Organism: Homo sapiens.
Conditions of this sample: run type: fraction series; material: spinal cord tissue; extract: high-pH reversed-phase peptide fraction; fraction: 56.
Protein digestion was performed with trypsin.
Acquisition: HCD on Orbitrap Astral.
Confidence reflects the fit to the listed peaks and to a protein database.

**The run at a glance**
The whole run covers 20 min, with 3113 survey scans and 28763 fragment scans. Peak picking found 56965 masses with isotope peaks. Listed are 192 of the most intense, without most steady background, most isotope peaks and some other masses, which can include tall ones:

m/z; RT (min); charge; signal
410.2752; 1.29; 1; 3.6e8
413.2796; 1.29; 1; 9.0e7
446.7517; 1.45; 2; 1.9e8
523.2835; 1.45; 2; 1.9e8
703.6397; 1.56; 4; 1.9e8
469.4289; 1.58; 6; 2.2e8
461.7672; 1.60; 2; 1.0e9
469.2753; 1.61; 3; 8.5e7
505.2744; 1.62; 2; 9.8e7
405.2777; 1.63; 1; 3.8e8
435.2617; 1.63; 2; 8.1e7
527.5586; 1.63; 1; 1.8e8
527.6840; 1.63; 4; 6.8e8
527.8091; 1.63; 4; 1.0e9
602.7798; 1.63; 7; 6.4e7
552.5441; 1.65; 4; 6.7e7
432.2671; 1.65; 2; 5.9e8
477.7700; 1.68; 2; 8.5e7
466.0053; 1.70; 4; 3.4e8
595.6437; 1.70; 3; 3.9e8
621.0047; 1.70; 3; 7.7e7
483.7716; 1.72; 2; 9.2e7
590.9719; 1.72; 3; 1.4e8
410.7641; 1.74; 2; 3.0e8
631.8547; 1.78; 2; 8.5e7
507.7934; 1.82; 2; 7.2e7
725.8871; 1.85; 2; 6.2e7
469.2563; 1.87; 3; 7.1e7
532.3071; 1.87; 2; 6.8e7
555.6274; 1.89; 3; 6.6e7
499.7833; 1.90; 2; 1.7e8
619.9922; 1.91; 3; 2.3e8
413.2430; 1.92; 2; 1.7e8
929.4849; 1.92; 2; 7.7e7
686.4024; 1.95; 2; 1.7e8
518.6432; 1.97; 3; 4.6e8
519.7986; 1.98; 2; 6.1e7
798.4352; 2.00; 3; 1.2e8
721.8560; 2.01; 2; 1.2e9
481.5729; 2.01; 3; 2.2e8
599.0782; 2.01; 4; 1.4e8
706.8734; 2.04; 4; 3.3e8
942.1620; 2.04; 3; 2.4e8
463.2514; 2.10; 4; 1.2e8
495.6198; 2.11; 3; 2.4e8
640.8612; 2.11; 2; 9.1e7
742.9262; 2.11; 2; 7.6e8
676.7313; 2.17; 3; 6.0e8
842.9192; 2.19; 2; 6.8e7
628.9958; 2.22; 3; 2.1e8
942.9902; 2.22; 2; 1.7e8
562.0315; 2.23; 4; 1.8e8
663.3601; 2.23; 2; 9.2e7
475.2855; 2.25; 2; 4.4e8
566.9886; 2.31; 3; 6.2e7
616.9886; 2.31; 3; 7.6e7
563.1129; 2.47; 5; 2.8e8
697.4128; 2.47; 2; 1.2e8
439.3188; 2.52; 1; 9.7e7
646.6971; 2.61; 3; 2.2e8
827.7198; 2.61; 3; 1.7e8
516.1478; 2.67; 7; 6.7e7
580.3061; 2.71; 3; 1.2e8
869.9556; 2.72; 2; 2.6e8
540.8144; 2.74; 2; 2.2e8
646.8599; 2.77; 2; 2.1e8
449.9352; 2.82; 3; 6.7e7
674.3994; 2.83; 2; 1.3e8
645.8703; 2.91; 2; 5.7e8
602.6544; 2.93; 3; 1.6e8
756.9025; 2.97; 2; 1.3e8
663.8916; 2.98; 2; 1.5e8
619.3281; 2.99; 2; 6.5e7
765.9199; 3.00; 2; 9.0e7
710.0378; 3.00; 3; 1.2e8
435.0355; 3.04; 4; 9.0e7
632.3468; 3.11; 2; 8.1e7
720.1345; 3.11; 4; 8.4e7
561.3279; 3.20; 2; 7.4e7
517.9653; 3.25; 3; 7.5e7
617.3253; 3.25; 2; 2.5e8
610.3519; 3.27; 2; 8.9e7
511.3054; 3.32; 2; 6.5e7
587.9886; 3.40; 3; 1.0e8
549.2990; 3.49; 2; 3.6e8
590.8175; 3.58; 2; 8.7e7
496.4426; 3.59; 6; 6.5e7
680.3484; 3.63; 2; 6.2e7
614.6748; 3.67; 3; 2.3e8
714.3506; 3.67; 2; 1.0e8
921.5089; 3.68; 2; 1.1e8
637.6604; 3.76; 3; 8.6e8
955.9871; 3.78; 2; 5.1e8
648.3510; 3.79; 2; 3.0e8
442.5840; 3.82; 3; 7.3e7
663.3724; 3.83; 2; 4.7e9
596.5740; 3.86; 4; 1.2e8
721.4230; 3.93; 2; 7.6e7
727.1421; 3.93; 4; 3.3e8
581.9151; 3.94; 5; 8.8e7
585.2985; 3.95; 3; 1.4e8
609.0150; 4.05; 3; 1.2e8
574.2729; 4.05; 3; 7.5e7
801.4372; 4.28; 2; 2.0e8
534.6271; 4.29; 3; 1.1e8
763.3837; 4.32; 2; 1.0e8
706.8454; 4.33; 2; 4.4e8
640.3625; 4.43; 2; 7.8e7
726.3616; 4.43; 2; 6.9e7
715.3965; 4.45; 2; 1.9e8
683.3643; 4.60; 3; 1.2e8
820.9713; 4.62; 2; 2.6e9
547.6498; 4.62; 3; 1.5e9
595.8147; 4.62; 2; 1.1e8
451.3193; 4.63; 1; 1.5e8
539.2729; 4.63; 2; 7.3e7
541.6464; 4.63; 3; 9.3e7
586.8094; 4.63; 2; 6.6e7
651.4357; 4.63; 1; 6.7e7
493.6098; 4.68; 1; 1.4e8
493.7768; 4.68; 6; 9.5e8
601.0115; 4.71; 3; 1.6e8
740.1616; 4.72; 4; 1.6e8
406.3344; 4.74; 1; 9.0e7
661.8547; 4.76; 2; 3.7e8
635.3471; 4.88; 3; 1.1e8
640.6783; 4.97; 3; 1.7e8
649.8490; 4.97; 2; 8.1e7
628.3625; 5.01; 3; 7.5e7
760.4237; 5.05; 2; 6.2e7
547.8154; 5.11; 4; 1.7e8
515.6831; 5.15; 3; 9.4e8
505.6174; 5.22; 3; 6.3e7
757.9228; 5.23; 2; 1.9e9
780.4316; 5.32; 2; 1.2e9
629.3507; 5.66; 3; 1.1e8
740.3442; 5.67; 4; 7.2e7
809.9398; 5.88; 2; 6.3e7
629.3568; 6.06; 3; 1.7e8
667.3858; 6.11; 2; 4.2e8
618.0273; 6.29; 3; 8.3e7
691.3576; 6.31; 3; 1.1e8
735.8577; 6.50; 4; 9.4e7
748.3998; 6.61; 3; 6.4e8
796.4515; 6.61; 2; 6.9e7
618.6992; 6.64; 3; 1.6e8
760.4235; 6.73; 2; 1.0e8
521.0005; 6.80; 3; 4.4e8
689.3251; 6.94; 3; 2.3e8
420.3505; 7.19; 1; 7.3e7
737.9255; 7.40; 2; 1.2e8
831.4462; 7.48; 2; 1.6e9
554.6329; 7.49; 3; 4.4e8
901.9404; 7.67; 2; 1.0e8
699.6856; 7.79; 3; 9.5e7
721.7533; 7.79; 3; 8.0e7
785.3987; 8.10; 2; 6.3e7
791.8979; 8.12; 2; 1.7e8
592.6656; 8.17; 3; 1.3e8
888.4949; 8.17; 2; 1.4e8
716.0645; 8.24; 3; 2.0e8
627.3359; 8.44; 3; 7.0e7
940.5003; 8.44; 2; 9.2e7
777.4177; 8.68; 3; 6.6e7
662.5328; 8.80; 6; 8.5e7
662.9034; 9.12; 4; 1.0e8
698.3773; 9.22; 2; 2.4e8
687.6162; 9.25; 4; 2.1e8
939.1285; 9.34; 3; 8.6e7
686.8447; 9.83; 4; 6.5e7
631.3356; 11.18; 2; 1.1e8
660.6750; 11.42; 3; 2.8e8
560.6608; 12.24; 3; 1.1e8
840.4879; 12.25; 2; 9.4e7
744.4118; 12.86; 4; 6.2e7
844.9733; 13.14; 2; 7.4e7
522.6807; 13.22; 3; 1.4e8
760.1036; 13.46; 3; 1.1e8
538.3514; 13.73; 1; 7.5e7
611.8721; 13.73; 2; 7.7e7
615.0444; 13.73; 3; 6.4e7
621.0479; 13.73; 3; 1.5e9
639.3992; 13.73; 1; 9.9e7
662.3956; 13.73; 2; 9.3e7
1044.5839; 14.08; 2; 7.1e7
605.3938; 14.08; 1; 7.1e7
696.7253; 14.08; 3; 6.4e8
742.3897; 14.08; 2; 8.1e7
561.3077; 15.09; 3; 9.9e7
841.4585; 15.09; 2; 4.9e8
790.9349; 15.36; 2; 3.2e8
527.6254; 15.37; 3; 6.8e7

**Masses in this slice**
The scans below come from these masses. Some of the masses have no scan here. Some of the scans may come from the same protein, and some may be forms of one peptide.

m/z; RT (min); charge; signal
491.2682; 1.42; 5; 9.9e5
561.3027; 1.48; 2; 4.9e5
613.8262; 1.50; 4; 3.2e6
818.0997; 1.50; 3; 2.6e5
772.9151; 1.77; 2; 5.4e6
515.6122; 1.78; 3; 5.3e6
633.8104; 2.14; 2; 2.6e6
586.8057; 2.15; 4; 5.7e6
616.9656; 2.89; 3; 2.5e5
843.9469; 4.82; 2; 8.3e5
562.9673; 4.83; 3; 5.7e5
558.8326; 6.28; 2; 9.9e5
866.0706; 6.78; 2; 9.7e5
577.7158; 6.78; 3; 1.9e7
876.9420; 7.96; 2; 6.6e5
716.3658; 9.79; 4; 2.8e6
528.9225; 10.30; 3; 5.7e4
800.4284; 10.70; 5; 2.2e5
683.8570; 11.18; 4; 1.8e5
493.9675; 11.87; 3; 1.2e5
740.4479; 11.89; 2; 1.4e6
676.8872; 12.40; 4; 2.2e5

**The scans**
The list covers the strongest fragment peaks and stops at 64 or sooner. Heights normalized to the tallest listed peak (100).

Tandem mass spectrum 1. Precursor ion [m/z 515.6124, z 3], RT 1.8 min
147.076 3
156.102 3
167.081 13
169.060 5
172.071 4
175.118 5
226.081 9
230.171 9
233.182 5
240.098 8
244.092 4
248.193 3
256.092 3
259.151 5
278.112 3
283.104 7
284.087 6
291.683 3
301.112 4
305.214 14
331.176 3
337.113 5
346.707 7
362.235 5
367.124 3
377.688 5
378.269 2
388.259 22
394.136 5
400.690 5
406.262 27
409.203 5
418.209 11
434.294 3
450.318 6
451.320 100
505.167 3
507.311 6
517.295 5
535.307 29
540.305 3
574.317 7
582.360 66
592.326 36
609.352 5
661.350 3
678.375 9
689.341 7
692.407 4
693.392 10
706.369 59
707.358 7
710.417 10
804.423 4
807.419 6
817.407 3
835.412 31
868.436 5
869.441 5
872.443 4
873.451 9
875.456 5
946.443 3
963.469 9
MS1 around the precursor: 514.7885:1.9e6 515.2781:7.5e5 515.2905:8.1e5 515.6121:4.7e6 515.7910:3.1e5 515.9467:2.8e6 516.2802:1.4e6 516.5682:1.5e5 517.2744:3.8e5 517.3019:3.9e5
Candidate peptides:
1. [TMTpro]-TEGNEQMK[TMTpro], high, 99%
Protein: Small glutamine-rich tetratricopeptide repeat-containing protein alpha (SGTA, O43765)
Ions assigned: 451.320: y1, 582.360: y2, 291.683: y2++, 710.417: y3, 406.262: b1, 535.307: b2, 592.326: b3, 706.369: b4, 835.412: b5, 963.469: b6, 434.294: y1-NH3, 692.407: y3-H2O, 693.392: y3-NH3, 517.295: b2-H2O, 574.317: b3-H2O, 689.341: b4-NH3, 817.407: b5-H2O, 946.443: b6-NH3, 378.269: a1, 507.311: a2, 678.375: a4, 807.419: a5, 172.071: internal GN, 226.081: internal NE-H2O, 244.092: internal NE, 283.104: internal EGN-H2O, 301.112: internal EGN, 305.214: whole tag

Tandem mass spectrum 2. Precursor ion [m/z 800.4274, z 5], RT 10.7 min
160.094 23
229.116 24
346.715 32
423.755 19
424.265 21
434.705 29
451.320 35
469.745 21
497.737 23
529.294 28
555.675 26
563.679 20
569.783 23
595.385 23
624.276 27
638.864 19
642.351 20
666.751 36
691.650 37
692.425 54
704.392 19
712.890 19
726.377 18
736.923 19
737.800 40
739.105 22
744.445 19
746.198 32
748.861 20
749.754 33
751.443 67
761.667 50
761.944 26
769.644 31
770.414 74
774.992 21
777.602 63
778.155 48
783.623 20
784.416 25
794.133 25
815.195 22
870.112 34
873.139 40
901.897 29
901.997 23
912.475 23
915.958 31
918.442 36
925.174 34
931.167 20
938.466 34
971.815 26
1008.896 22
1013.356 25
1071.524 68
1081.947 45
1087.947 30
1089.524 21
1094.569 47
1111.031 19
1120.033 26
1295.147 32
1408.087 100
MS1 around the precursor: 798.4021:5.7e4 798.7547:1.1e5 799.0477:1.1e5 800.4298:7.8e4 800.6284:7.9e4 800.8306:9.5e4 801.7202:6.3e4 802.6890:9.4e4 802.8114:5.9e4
Candidate peptides:
1. [TMTpro]-LDEDSGK[TMTpro]ADSDVADDVPVAQETVQVIPGSK[TMTpro] isolated at M+1, low, 60%
Protein: Oxysterol-binding protein-related protein 2 (OSBPL2, Q9H1P3), if the peptide is right
Ions assigned: 451.320: y1, 692.425: y4, 346.715: y4++, 712.890: b8++, 770.414: b9++, 1071.524: b15++, 736.923: y11-NH3++, 704.392: b8-NH3++, 912.475: b12-NH3++

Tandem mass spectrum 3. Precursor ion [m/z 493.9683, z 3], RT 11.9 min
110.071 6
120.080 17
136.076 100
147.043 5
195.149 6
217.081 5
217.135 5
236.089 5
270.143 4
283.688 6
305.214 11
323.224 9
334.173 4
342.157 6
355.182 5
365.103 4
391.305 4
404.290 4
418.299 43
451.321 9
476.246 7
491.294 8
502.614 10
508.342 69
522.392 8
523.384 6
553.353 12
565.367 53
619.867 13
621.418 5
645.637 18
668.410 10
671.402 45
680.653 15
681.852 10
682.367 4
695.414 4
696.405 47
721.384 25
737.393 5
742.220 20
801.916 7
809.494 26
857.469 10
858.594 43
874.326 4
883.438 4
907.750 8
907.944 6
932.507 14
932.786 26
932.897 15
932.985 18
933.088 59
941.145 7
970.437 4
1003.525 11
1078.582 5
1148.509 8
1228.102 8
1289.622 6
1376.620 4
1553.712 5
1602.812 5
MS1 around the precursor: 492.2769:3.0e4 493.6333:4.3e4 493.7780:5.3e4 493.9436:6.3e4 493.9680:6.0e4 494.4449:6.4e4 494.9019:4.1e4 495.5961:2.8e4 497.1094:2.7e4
Candidate peptides:
1. [TMTpro]-LFMIYGK[TMTpro], high, 98%
Protein: Oxysterol-binding protein-related protein 2 (OSBPL2, Q9H1P3)
Ions assigned: 451.321: y1, 508.342: y2, 671.402: y3, 418.299: b1, 565.367: b2, 696.405: b3, 809.494: b4, 668.410: a3, 334.173: internal IYG, 120.080: imm F, 136.076: imm Y, 305.214: whole tag

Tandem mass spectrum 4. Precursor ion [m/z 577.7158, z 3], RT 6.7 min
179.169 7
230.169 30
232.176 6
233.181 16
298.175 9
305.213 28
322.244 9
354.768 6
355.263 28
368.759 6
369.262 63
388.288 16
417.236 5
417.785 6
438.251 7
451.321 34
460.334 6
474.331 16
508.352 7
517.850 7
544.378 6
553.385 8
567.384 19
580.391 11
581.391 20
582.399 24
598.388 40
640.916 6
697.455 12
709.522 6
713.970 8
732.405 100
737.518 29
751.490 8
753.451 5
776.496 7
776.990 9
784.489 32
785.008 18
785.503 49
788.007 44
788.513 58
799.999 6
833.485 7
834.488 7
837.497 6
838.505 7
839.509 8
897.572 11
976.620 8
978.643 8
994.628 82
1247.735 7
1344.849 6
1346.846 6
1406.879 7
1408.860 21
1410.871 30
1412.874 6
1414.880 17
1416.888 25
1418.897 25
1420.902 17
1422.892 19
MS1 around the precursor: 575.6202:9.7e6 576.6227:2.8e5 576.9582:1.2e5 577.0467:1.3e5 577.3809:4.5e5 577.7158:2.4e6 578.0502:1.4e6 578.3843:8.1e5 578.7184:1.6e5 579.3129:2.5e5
Candidate peptides:
1. [TMTpro]-K[TMTpro]PLSVFK[TMTpro], high, 99%
Protein: Motile sperm domain-containing protein 2 (MOSPD2, Q8NHP6)
Ions assigned: 451.321: y1, 598.388: y2, 697.455: y3, 784.489: y4, 897.572: y5, 994.628: y6, 737.518: b1, 369.262: b1++, 417.785: b2++, 474.331: b3++, 517.850: b4++, 567.384: b5++, 640.916: b6++, 976.620: y6-H2O, 709.522: a1, 298.175: internal PLS, 305.213: whole tag

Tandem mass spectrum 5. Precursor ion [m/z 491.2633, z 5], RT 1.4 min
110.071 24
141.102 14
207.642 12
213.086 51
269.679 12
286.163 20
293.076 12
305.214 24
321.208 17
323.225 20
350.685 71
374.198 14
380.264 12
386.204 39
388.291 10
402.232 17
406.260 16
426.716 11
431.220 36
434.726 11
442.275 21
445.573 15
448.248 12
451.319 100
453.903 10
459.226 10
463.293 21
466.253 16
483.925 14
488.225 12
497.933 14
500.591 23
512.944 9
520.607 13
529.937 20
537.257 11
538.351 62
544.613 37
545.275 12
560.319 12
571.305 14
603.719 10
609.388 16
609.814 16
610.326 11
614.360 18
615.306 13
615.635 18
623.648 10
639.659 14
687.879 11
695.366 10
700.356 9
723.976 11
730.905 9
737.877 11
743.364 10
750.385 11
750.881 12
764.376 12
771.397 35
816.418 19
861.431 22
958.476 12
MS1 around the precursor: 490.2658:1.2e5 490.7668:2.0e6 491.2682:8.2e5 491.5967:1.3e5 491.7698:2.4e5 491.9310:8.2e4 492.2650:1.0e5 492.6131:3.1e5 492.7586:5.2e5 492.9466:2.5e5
Candidate peptides:
1. [TMTpro]-HEEAPGHRPTTNPN[Deamidated]ASK[TMTpro], low, 60%
2. [TMTpro]-HEEAPGHRPTTNPNASK[TMTpro] isolated at M+1, very low, 15%
3. [TMTpro]-HEEAPGHRPTTN[Deamidated]PNASK[TMTpro], very low, 10%
Protein: Cysteine and glycine-rich protein 1 (CSRP1, P21291)
Ions assigned, assuming the first: 451.319: y1, 538.351: y2, 269.679: y2++, 609.388: y3, 442.275: b1, 571.305: b2, 286.163: b2++, 700.356: b3, 350.685: b3++, 771.397: b4, 386.204: b4++, 434.726: b5++, 609.814: b8++, 816.418: b12++, 544.613: b12+++, 615.306: b14+++, 402.232: y5-H2O++, 750.385: b11-H2O++, 750.881: b11-NH3++, 213.086: internal PN[Deamidated], 110.071: imm H, 305.214: whole tag, 615.635: b14+++ isotope

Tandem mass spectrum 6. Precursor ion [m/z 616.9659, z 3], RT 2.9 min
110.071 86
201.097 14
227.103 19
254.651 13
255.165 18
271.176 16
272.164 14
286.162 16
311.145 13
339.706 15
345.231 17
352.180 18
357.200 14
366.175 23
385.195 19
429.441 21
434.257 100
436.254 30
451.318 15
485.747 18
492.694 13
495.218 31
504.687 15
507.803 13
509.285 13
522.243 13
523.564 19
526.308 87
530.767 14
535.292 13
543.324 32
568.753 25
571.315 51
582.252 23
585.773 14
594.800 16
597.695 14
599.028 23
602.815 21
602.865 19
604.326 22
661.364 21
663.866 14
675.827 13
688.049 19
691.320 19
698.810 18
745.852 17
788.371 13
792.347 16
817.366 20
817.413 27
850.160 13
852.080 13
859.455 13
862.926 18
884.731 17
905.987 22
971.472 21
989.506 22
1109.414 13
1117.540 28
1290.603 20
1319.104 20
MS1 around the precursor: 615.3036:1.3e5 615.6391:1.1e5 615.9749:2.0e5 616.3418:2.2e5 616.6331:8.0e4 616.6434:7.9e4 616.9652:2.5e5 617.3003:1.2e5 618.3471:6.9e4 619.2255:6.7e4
Candidate peptides:
1. [TMTpro]-EHC[Carbamidomethyl]EEFWHTIR isolated at M+1, fairly high, 95%
Protein: RWD domain-containing protein 2A (RWDD2A, Q9UIY3)
Ions assigned: 526.308: y4, 859.455: y6, 1117.540: y8, 434.257: b1, 571.315: b2, 286.162: b2++, 366.175: b3++, 495.218: b5++, 568.753: b6++, 271.176: y2-NH3, 509.285: y4-NH3, 254.651: y4-H2O++, 971.472: y7-NH3, 485.747: y7-H2O++, 698.810: y10-H2O++, 543.324: a2, 110.071: imm H

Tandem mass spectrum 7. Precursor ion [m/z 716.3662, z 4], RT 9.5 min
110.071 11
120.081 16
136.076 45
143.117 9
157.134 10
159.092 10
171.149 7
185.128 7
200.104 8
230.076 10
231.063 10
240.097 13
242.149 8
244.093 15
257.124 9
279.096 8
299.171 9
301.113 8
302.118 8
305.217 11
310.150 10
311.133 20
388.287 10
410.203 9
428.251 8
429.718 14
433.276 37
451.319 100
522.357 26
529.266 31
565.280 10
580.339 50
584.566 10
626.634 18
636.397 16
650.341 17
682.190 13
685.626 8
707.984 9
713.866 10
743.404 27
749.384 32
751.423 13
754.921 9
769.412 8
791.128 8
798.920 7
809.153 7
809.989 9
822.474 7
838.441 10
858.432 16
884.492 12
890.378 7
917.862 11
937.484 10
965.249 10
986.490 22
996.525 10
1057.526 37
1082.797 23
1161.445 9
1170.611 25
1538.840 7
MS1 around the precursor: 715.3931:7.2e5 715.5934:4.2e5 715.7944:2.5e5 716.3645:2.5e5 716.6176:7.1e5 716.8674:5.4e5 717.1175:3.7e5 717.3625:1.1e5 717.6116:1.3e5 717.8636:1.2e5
Candidate peptides:
1. [TMTpro]-QFYDQALQQAVVDDDAN[Deamidated]NAK[TMTpro], fairly high, 95%
Protein: CD81 antigen (CD81, P60033)
Ions assigned: 451.319: y1, 522.357: y2, 636.397: y3, 751.423: y4, 822.474: y5, 937.484: y6, 433.276: b1, 580.339: b2, 743.404: b3, 858.432: b4, 986.490: b5, 1057.526: b6, 1170.611: b7, 157.134: internal AL-CO, 185.128: internal AL, 200.104: internal QA, 230.076: internal N[Deamidated]N, 231.063: internal DD, 242.149: internal LQ, 244.093: internal DQ, 257.124: internal QQ, 279.096: internal YD, 299.171: internal QAV, 301.113: internal AN[Deamidated]N, 120.081: imm F, 136.076: imm Y, 305.217: whole tag

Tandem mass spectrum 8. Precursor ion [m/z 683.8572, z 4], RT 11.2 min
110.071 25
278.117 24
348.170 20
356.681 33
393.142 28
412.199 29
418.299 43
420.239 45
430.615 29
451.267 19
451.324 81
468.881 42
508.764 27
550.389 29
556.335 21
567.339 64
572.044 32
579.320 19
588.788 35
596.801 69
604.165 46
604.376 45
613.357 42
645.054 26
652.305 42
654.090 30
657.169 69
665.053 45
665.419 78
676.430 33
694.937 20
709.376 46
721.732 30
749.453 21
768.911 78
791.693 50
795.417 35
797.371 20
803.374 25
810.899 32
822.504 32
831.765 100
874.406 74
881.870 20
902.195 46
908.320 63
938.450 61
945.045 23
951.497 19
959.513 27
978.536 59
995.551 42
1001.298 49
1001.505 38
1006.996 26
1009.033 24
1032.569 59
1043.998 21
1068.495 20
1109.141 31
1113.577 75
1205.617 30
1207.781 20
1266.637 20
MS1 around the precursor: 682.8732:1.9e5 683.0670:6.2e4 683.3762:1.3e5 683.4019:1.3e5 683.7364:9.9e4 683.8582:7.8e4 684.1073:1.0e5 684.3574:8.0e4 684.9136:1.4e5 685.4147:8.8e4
Candidate peptides:
1. [TMTpro]-DQM[Oxidation]QQQLNDYEQLLDVK[TMTpro], fairly high, 90%
Protein: Lamin-B1 (LMNB1, P20700)
Ions assigned: 451.324: y1, 550.389: y2, 665.419: y3, 420.239: b1

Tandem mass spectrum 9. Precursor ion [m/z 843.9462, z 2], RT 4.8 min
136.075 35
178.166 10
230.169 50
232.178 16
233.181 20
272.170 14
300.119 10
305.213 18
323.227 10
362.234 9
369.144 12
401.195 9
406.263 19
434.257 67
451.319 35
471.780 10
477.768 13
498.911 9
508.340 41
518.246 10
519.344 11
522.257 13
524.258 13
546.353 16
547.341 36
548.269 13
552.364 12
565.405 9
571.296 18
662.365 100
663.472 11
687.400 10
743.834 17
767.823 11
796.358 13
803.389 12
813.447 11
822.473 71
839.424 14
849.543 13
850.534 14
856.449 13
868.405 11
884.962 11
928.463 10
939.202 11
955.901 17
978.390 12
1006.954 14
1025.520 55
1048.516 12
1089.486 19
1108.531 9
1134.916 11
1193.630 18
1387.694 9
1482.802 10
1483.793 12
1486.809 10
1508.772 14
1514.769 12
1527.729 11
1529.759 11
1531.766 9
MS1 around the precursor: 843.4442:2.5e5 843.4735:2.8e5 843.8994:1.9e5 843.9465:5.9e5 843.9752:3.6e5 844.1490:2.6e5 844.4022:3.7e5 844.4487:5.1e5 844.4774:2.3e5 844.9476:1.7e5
Candidate peptides:
1. [TMTpro]-ELDPDSSMGK[TMTpro], high, 99%
Protein: Bargin (BARGIN, Q6ZT62) (or a close relative)
Ions assigned: 451.319: y1, 508.340: y2, 813.447: y5, 928.463: y6, 1025.520: y7, 434.257: b1, 547.341: b2, 662.365: b3, 1048.516: b7, 406.263: a1, 519.344: a2, 300.119: internal PDS, 305.213: whole tag

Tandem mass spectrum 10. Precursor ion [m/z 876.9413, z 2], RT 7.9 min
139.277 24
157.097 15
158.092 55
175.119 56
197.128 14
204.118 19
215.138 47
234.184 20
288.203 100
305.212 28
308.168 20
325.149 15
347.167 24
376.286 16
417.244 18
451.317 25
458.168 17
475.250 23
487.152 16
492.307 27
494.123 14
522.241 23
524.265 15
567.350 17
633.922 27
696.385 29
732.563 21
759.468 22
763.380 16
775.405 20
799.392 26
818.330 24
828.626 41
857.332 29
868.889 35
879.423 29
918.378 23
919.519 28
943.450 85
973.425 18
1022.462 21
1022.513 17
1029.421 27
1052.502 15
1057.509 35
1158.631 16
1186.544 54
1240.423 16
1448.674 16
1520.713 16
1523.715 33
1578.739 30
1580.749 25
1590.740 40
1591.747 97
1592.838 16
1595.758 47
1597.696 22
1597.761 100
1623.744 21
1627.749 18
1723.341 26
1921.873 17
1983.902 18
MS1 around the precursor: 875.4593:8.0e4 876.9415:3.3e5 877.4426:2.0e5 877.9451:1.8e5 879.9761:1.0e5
Candidate peptides:
1. [TMTpro]-VYENYSFEELR, high, 99%
Protein: E3 ubiquitin-protein ligase MYCBP2 (MYCBP2, O75592)
Ions assigned: 175.119: y1, 288.203: y2, 417.244: y3, 943.450: y7, 1057.509: y8, 1186.544: y9, 567.350: b2, 696.385: b3, 1578.739: b10, 158.092: y1-NH3, 1448.674: b9-NH3, 376.286: a1, 305.212: whole tag

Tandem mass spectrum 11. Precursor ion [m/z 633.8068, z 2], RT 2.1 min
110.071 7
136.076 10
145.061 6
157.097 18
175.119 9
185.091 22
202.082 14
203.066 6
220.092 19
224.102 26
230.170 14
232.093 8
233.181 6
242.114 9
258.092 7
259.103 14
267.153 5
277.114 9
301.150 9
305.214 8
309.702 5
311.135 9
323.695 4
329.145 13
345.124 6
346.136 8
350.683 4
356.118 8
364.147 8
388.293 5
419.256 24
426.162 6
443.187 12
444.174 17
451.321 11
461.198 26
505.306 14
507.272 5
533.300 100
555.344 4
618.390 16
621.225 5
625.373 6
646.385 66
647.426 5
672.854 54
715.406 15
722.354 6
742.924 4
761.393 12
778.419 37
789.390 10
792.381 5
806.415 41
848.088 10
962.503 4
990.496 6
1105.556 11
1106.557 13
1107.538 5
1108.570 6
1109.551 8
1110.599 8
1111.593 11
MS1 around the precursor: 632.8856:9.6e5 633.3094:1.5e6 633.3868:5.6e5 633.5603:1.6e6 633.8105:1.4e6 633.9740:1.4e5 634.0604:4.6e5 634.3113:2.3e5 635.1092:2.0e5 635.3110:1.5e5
Candidate peptides:
1. [TMTpro]-NNLC[Carbamidomethyl]PSGSN, high, 99%
Protein: CD81 antigen (CD81, P60033)
Ions assigned: 220.092: y2, 277.114: y3, 364.147: y4, 461.198: y5, 621.225: y6, 419.256: b1, 533.300: b2, 646.385: b3, 806.415: b4, 990.496: b6, 202.082: y2-H2O, 203.066: y2-NH3, 259.103: y3-H2O, 346.136: y4-H2O, 443.187: y5-H2O, 444.174: y5-NH3, 789.390: b4-NH3, 505.306: a2, 618.390: a3, 778.419: a4, 962.503: a6, 145.061: internal SG, 157.097: internal PS-CO, 185.091: internal PS, 224.102: internal PSG-H2O, 232.093: internal SGS, 242.114: internal PSG, 258.092: internal C[Carbamidomethyl]P, 329.145: internal PSGS, 345.124: internal C[Carbamidomethyl]PS, 305.214: whole tag

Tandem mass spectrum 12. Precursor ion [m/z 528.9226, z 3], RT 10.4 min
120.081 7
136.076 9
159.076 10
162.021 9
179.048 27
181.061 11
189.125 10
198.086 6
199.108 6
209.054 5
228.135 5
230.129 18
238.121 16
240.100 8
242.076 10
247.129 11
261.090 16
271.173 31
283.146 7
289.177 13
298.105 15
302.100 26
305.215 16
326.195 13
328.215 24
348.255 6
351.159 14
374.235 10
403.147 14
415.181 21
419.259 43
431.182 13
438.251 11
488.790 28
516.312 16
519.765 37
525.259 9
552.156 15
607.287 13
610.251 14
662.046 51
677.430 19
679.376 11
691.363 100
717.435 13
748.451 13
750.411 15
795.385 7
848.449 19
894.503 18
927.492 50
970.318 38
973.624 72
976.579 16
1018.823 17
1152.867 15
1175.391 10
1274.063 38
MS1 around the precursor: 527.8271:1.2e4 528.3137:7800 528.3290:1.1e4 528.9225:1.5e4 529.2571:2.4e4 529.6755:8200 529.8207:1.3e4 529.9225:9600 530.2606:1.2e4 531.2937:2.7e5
Candidate peptides:
1. [TMTpro]-NPYALLGEDEC[Carbamidomethyl], fairly high, 90%
Protein: Guanine nucleotide-binding protein-like 1 (GNL1, P36915)
Ions assigned: 179.048: y1, 552.156: y4, 419.259: b1, 516.312: b2, 679.376: b3, 750.411: b4, 976.579: b6, 136.076: imm Y, 305.215: whole tag

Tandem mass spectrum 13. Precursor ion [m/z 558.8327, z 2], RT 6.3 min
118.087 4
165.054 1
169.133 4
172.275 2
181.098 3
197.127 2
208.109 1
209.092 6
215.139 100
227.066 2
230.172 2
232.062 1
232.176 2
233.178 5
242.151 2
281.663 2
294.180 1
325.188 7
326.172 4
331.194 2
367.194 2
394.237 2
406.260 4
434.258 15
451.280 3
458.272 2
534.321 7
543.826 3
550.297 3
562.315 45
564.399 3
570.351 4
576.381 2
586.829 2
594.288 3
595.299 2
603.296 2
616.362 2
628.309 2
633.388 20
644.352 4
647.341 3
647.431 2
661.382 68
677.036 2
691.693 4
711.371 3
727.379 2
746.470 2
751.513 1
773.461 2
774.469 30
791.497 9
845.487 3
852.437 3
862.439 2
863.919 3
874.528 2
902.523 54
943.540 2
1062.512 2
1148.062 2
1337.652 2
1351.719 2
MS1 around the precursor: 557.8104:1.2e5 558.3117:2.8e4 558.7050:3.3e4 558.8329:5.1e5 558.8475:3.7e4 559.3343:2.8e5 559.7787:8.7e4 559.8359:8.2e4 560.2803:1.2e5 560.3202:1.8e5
Candidate peptides:
1. [TMTpro]-EQVLQPV, high, 99%
Protein: Guanine nucleotide-binding protein-like 1 (GNL1, P36915)
Ions assigned: 118.087: y1, 215.139: y2, 434.258: b1, 562.315: b2, 661.382: b3, 774.469: b4, 902.523: b5, 197.127: y2-H2O, 325.188: y3-H2O, 326.172: y3-NH3, 644.352: b3-NH3, 406.260: a1, 534.321: a2, 633.388: a3, 746.470: a4, 874.528: a5, 242.151: internal LQ

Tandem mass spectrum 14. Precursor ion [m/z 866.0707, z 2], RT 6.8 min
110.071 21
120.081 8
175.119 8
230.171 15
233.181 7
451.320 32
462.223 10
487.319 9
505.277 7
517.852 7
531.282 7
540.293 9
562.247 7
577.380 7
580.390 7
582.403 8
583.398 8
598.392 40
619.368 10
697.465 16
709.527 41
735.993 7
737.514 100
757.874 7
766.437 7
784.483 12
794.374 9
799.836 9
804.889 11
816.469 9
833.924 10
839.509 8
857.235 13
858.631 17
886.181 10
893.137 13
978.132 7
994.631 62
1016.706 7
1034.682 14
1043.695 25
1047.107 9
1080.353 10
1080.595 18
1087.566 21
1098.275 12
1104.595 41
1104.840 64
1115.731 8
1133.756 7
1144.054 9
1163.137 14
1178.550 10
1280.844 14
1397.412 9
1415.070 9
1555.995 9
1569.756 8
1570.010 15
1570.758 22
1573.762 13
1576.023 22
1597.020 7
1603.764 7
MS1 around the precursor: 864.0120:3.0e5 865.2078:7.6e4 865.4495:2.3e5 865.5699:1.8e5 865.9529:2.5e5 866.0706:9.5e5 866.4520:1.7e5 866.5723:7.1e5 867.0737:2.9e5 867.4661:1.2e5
The same neutral mass as scan 4, in a different charge state and at about the same time. The peaks in common include scan 4's b1, b4++, y1, y2, y3, y4 and y6.
Candidate peptides:
1. [TMTpro]-K[TMTpro]PLSVFK[TMTpro], fairly high, 90%
Protein: Motile sperm domain-containing protein 2 (MOSPD2, Q8NHP6)
Ions assigned: 451.320: y1, 598.392: y2, 697.465: y3, 784.483: y4, 994.631: y6, 737.514: b1, 1034.682: b4, 517.852: b4++, 1133.756: b5, 1280.844: b6, 1115.731: b5-H2O, 709.527: a1, 120.081: imm F

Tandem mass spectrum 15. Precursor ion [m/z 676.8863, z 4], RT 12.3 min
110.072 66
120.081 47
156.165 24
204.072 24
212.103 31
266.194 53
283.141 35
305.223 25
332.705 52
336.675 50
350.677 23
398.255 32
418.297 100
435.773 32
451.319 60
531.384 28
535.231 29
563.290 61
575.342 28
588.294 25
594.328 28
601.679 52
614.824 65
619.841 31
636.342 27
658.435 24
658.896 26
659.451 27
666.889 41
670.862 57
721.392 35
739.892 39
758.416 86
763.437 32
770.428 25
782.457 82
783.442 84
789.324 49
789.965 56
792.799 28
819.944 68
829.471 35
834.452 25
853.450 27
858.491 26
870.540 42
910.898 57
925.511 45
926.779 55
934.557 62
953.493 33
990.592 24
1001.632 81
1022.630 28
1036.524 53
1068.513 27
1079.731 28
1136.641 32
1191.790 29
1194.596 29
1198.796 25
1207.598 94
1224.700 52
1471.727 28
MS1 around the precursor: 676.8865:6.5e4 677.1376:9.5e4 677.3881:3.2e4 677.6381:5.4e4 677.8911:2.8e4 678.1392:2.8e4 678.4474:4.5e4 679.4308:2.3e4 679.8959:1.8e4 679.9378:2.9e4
Candidate peptides:
1. [TMTpro]-ILQATGLPQHLSHFVFC[Carbamidomethyl]K[TMTpro], high, 99%
Protein: Kinesin-like protein KIF13B (KIF13B, Q9NQT8)
Ions assigned: 451.319: y1, 758.416: y3, 614.824: y7++, 739.892: y9++, 418.297: b1, 531.384: b2, 659.451: b3, 1001.632: b7, 782.457: b12++, 594.328: y2-NH3, 870.540: b6-H2O, 563.290: internal PQHLS, 110.072: imm H, 120.081: imm F

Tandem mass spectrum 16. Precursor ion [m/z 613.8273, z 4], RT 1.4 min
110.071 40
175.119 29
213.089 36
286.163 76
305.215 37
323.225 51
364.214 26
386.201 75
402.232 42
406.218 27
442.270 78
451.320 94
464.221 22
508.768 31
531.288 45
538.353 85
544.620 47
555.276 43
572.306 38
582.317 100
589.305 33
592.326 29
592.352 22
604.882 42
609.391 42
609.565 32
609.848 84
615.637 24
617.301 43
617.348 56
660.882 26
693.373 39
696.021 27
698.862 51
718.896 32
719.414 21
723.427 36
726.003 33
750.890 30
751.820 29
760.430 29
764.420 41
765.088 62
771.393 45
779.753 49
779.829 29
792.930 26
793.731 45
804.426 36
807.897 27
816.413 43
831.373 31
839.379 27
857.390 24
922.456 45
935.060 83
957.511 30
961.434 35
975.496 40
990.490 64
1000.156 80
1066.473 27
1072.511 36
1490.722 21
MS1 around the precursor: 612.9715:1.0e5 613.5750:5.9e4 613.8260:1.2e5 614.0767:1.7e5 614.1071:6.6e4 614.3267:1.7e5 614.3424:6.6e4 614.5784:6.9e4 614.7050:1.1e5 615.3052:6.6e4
Candidate peptides:
1. [TMTpro]-HEEAPGHRPTTNPN[Deamidated]ASK[TMTpro], fairly high, 85%
Protein: Cysteine and glycine-rich protein 1 (CSRP1, P21291)
Ions assigned: 451.320: y1, 538.353: y2, 609.391: y3, 764.420: y11++, 792.930: y12++, 442.270: b1, 286.163: b2++, 771.393: b4, 386.201: b4++, 816.413: b12++, 544.620: b12+++, 922.456: b14++, 592.352: y3-NH3, 402.232: y5-H2O++, 750.890: b11-NH3++, 807.897: b12-NH3++, 609.565: precursor-NH3++++, 110.071: imm H, 305.215: whole tag

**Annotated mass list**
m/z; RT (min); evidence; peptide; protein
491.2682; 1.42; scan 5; [TMTpro]-HEEAPGHRPTTNPN[Deamidated]ASK[TMTpro] (modification uncertain); CSRP1
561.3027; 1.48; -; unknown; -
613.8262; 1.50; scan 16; [TMTpro]-HEEAPGHRPTTNPN[Deamidated]ASK[TMTpro]; CSRP1
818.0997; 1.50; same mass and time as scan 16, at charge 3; [TMTpro]-HEEAPGHRPTTNPN[Deamidated]ASK[TMTpro]; CSRP1
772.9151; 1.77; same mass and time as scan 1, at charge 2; [TMTpro]-TEGNEQMK[TMTpro]; SGTA
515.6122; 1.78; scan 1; [TMTpro]-TEGNEQMK[TMTpro]; SGTA
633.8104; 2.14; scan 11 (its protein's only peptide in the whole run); [TMTpro]-NNLC[Carbamidomethyl]PSGSN; CD81 (rests on one peptide)
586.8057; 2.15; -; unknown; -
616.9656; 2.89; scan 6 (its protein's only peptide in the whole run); [TMTpro]-EHC[Carbamidomethyl]EEFWHTIR isolated at M+1; RWDD2A (rests on one peptide)
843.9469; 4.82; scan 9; [TMTpro]-ELDPDSSMGK[TMTpro]; BARGIN (or a close relative)
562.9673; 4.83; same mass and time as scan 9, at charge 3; [TMTpro]-ELDPDSSMGK[TMTpro]; BARGIN (or a close relative)
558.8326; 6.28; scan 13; [TMTpro]-EQVLQPV; GNL1
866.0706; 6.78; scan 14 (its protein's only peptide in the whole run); [TMTpro]-K[TMTpro]PLSVFK[TMTpro]; MOSPD2 (rests on one peptide)
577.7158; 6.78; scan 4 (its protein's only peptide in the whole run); [TMTpro]-K[TMTpro]PLSVFK[TMTpro]; MOSPD2 (rests on one peptide)
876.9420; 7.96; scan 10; [TMTpro]-VYENYSFEELR; MYCBP2
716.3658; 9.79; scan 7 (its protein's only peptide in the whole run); [TMTpro]-QFYDQALQQAVVDDDAN[Deamidated]NAK[TMTpro]; CD81 (rests on one peptide)
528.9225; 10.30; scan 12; [TMTpro]-NPYALLGEDEC[Carbamidomethyl]; GNL1
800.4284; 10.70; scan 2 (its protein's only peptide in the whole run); [TMTpro]-LDEDSGK[TMTpro]ADSDVADDVPVAQETVQVIPGSK[TMTpro] isolated at M+1 (uncertain); OSBPL2, if the peptide is right (rests on one peptide)
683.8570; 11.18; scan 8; [TMTpro]-DQM[Oxidation]QQQLNDYEQLLDVK[TMTpro]; LMNB1
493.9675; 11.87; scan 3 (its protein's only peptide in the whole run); [TMTpro]-LFMIYGK[TMTpro]; OSBPL2 (rests on one peptide)
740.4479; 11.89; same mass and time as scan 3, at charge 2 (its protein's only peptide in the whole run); [TMTpro]-LFMIYGK[TMTpro]; OSBPL2 (rests on one peptide)
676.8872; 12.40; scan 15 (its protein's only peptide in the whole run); [TMTpro]-ILQATGLPQHLSHFVFC[Carbamidomethyl]K[TMTpro]; KIF13B (rests on one peptide)

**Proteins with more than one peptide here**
- Scans 7 and 11: 2 peptides of CD81 antigen (CD81, P60033). These scans cover residues 125-144 and 172-180 of its 236 residues.
- Scans 12 and 13: 2 peptides of Guanine nucleotide-binding protein-like 1 (GNL1, P36915). These scans cover residues 102-108 and 597-607 of its 607 residues.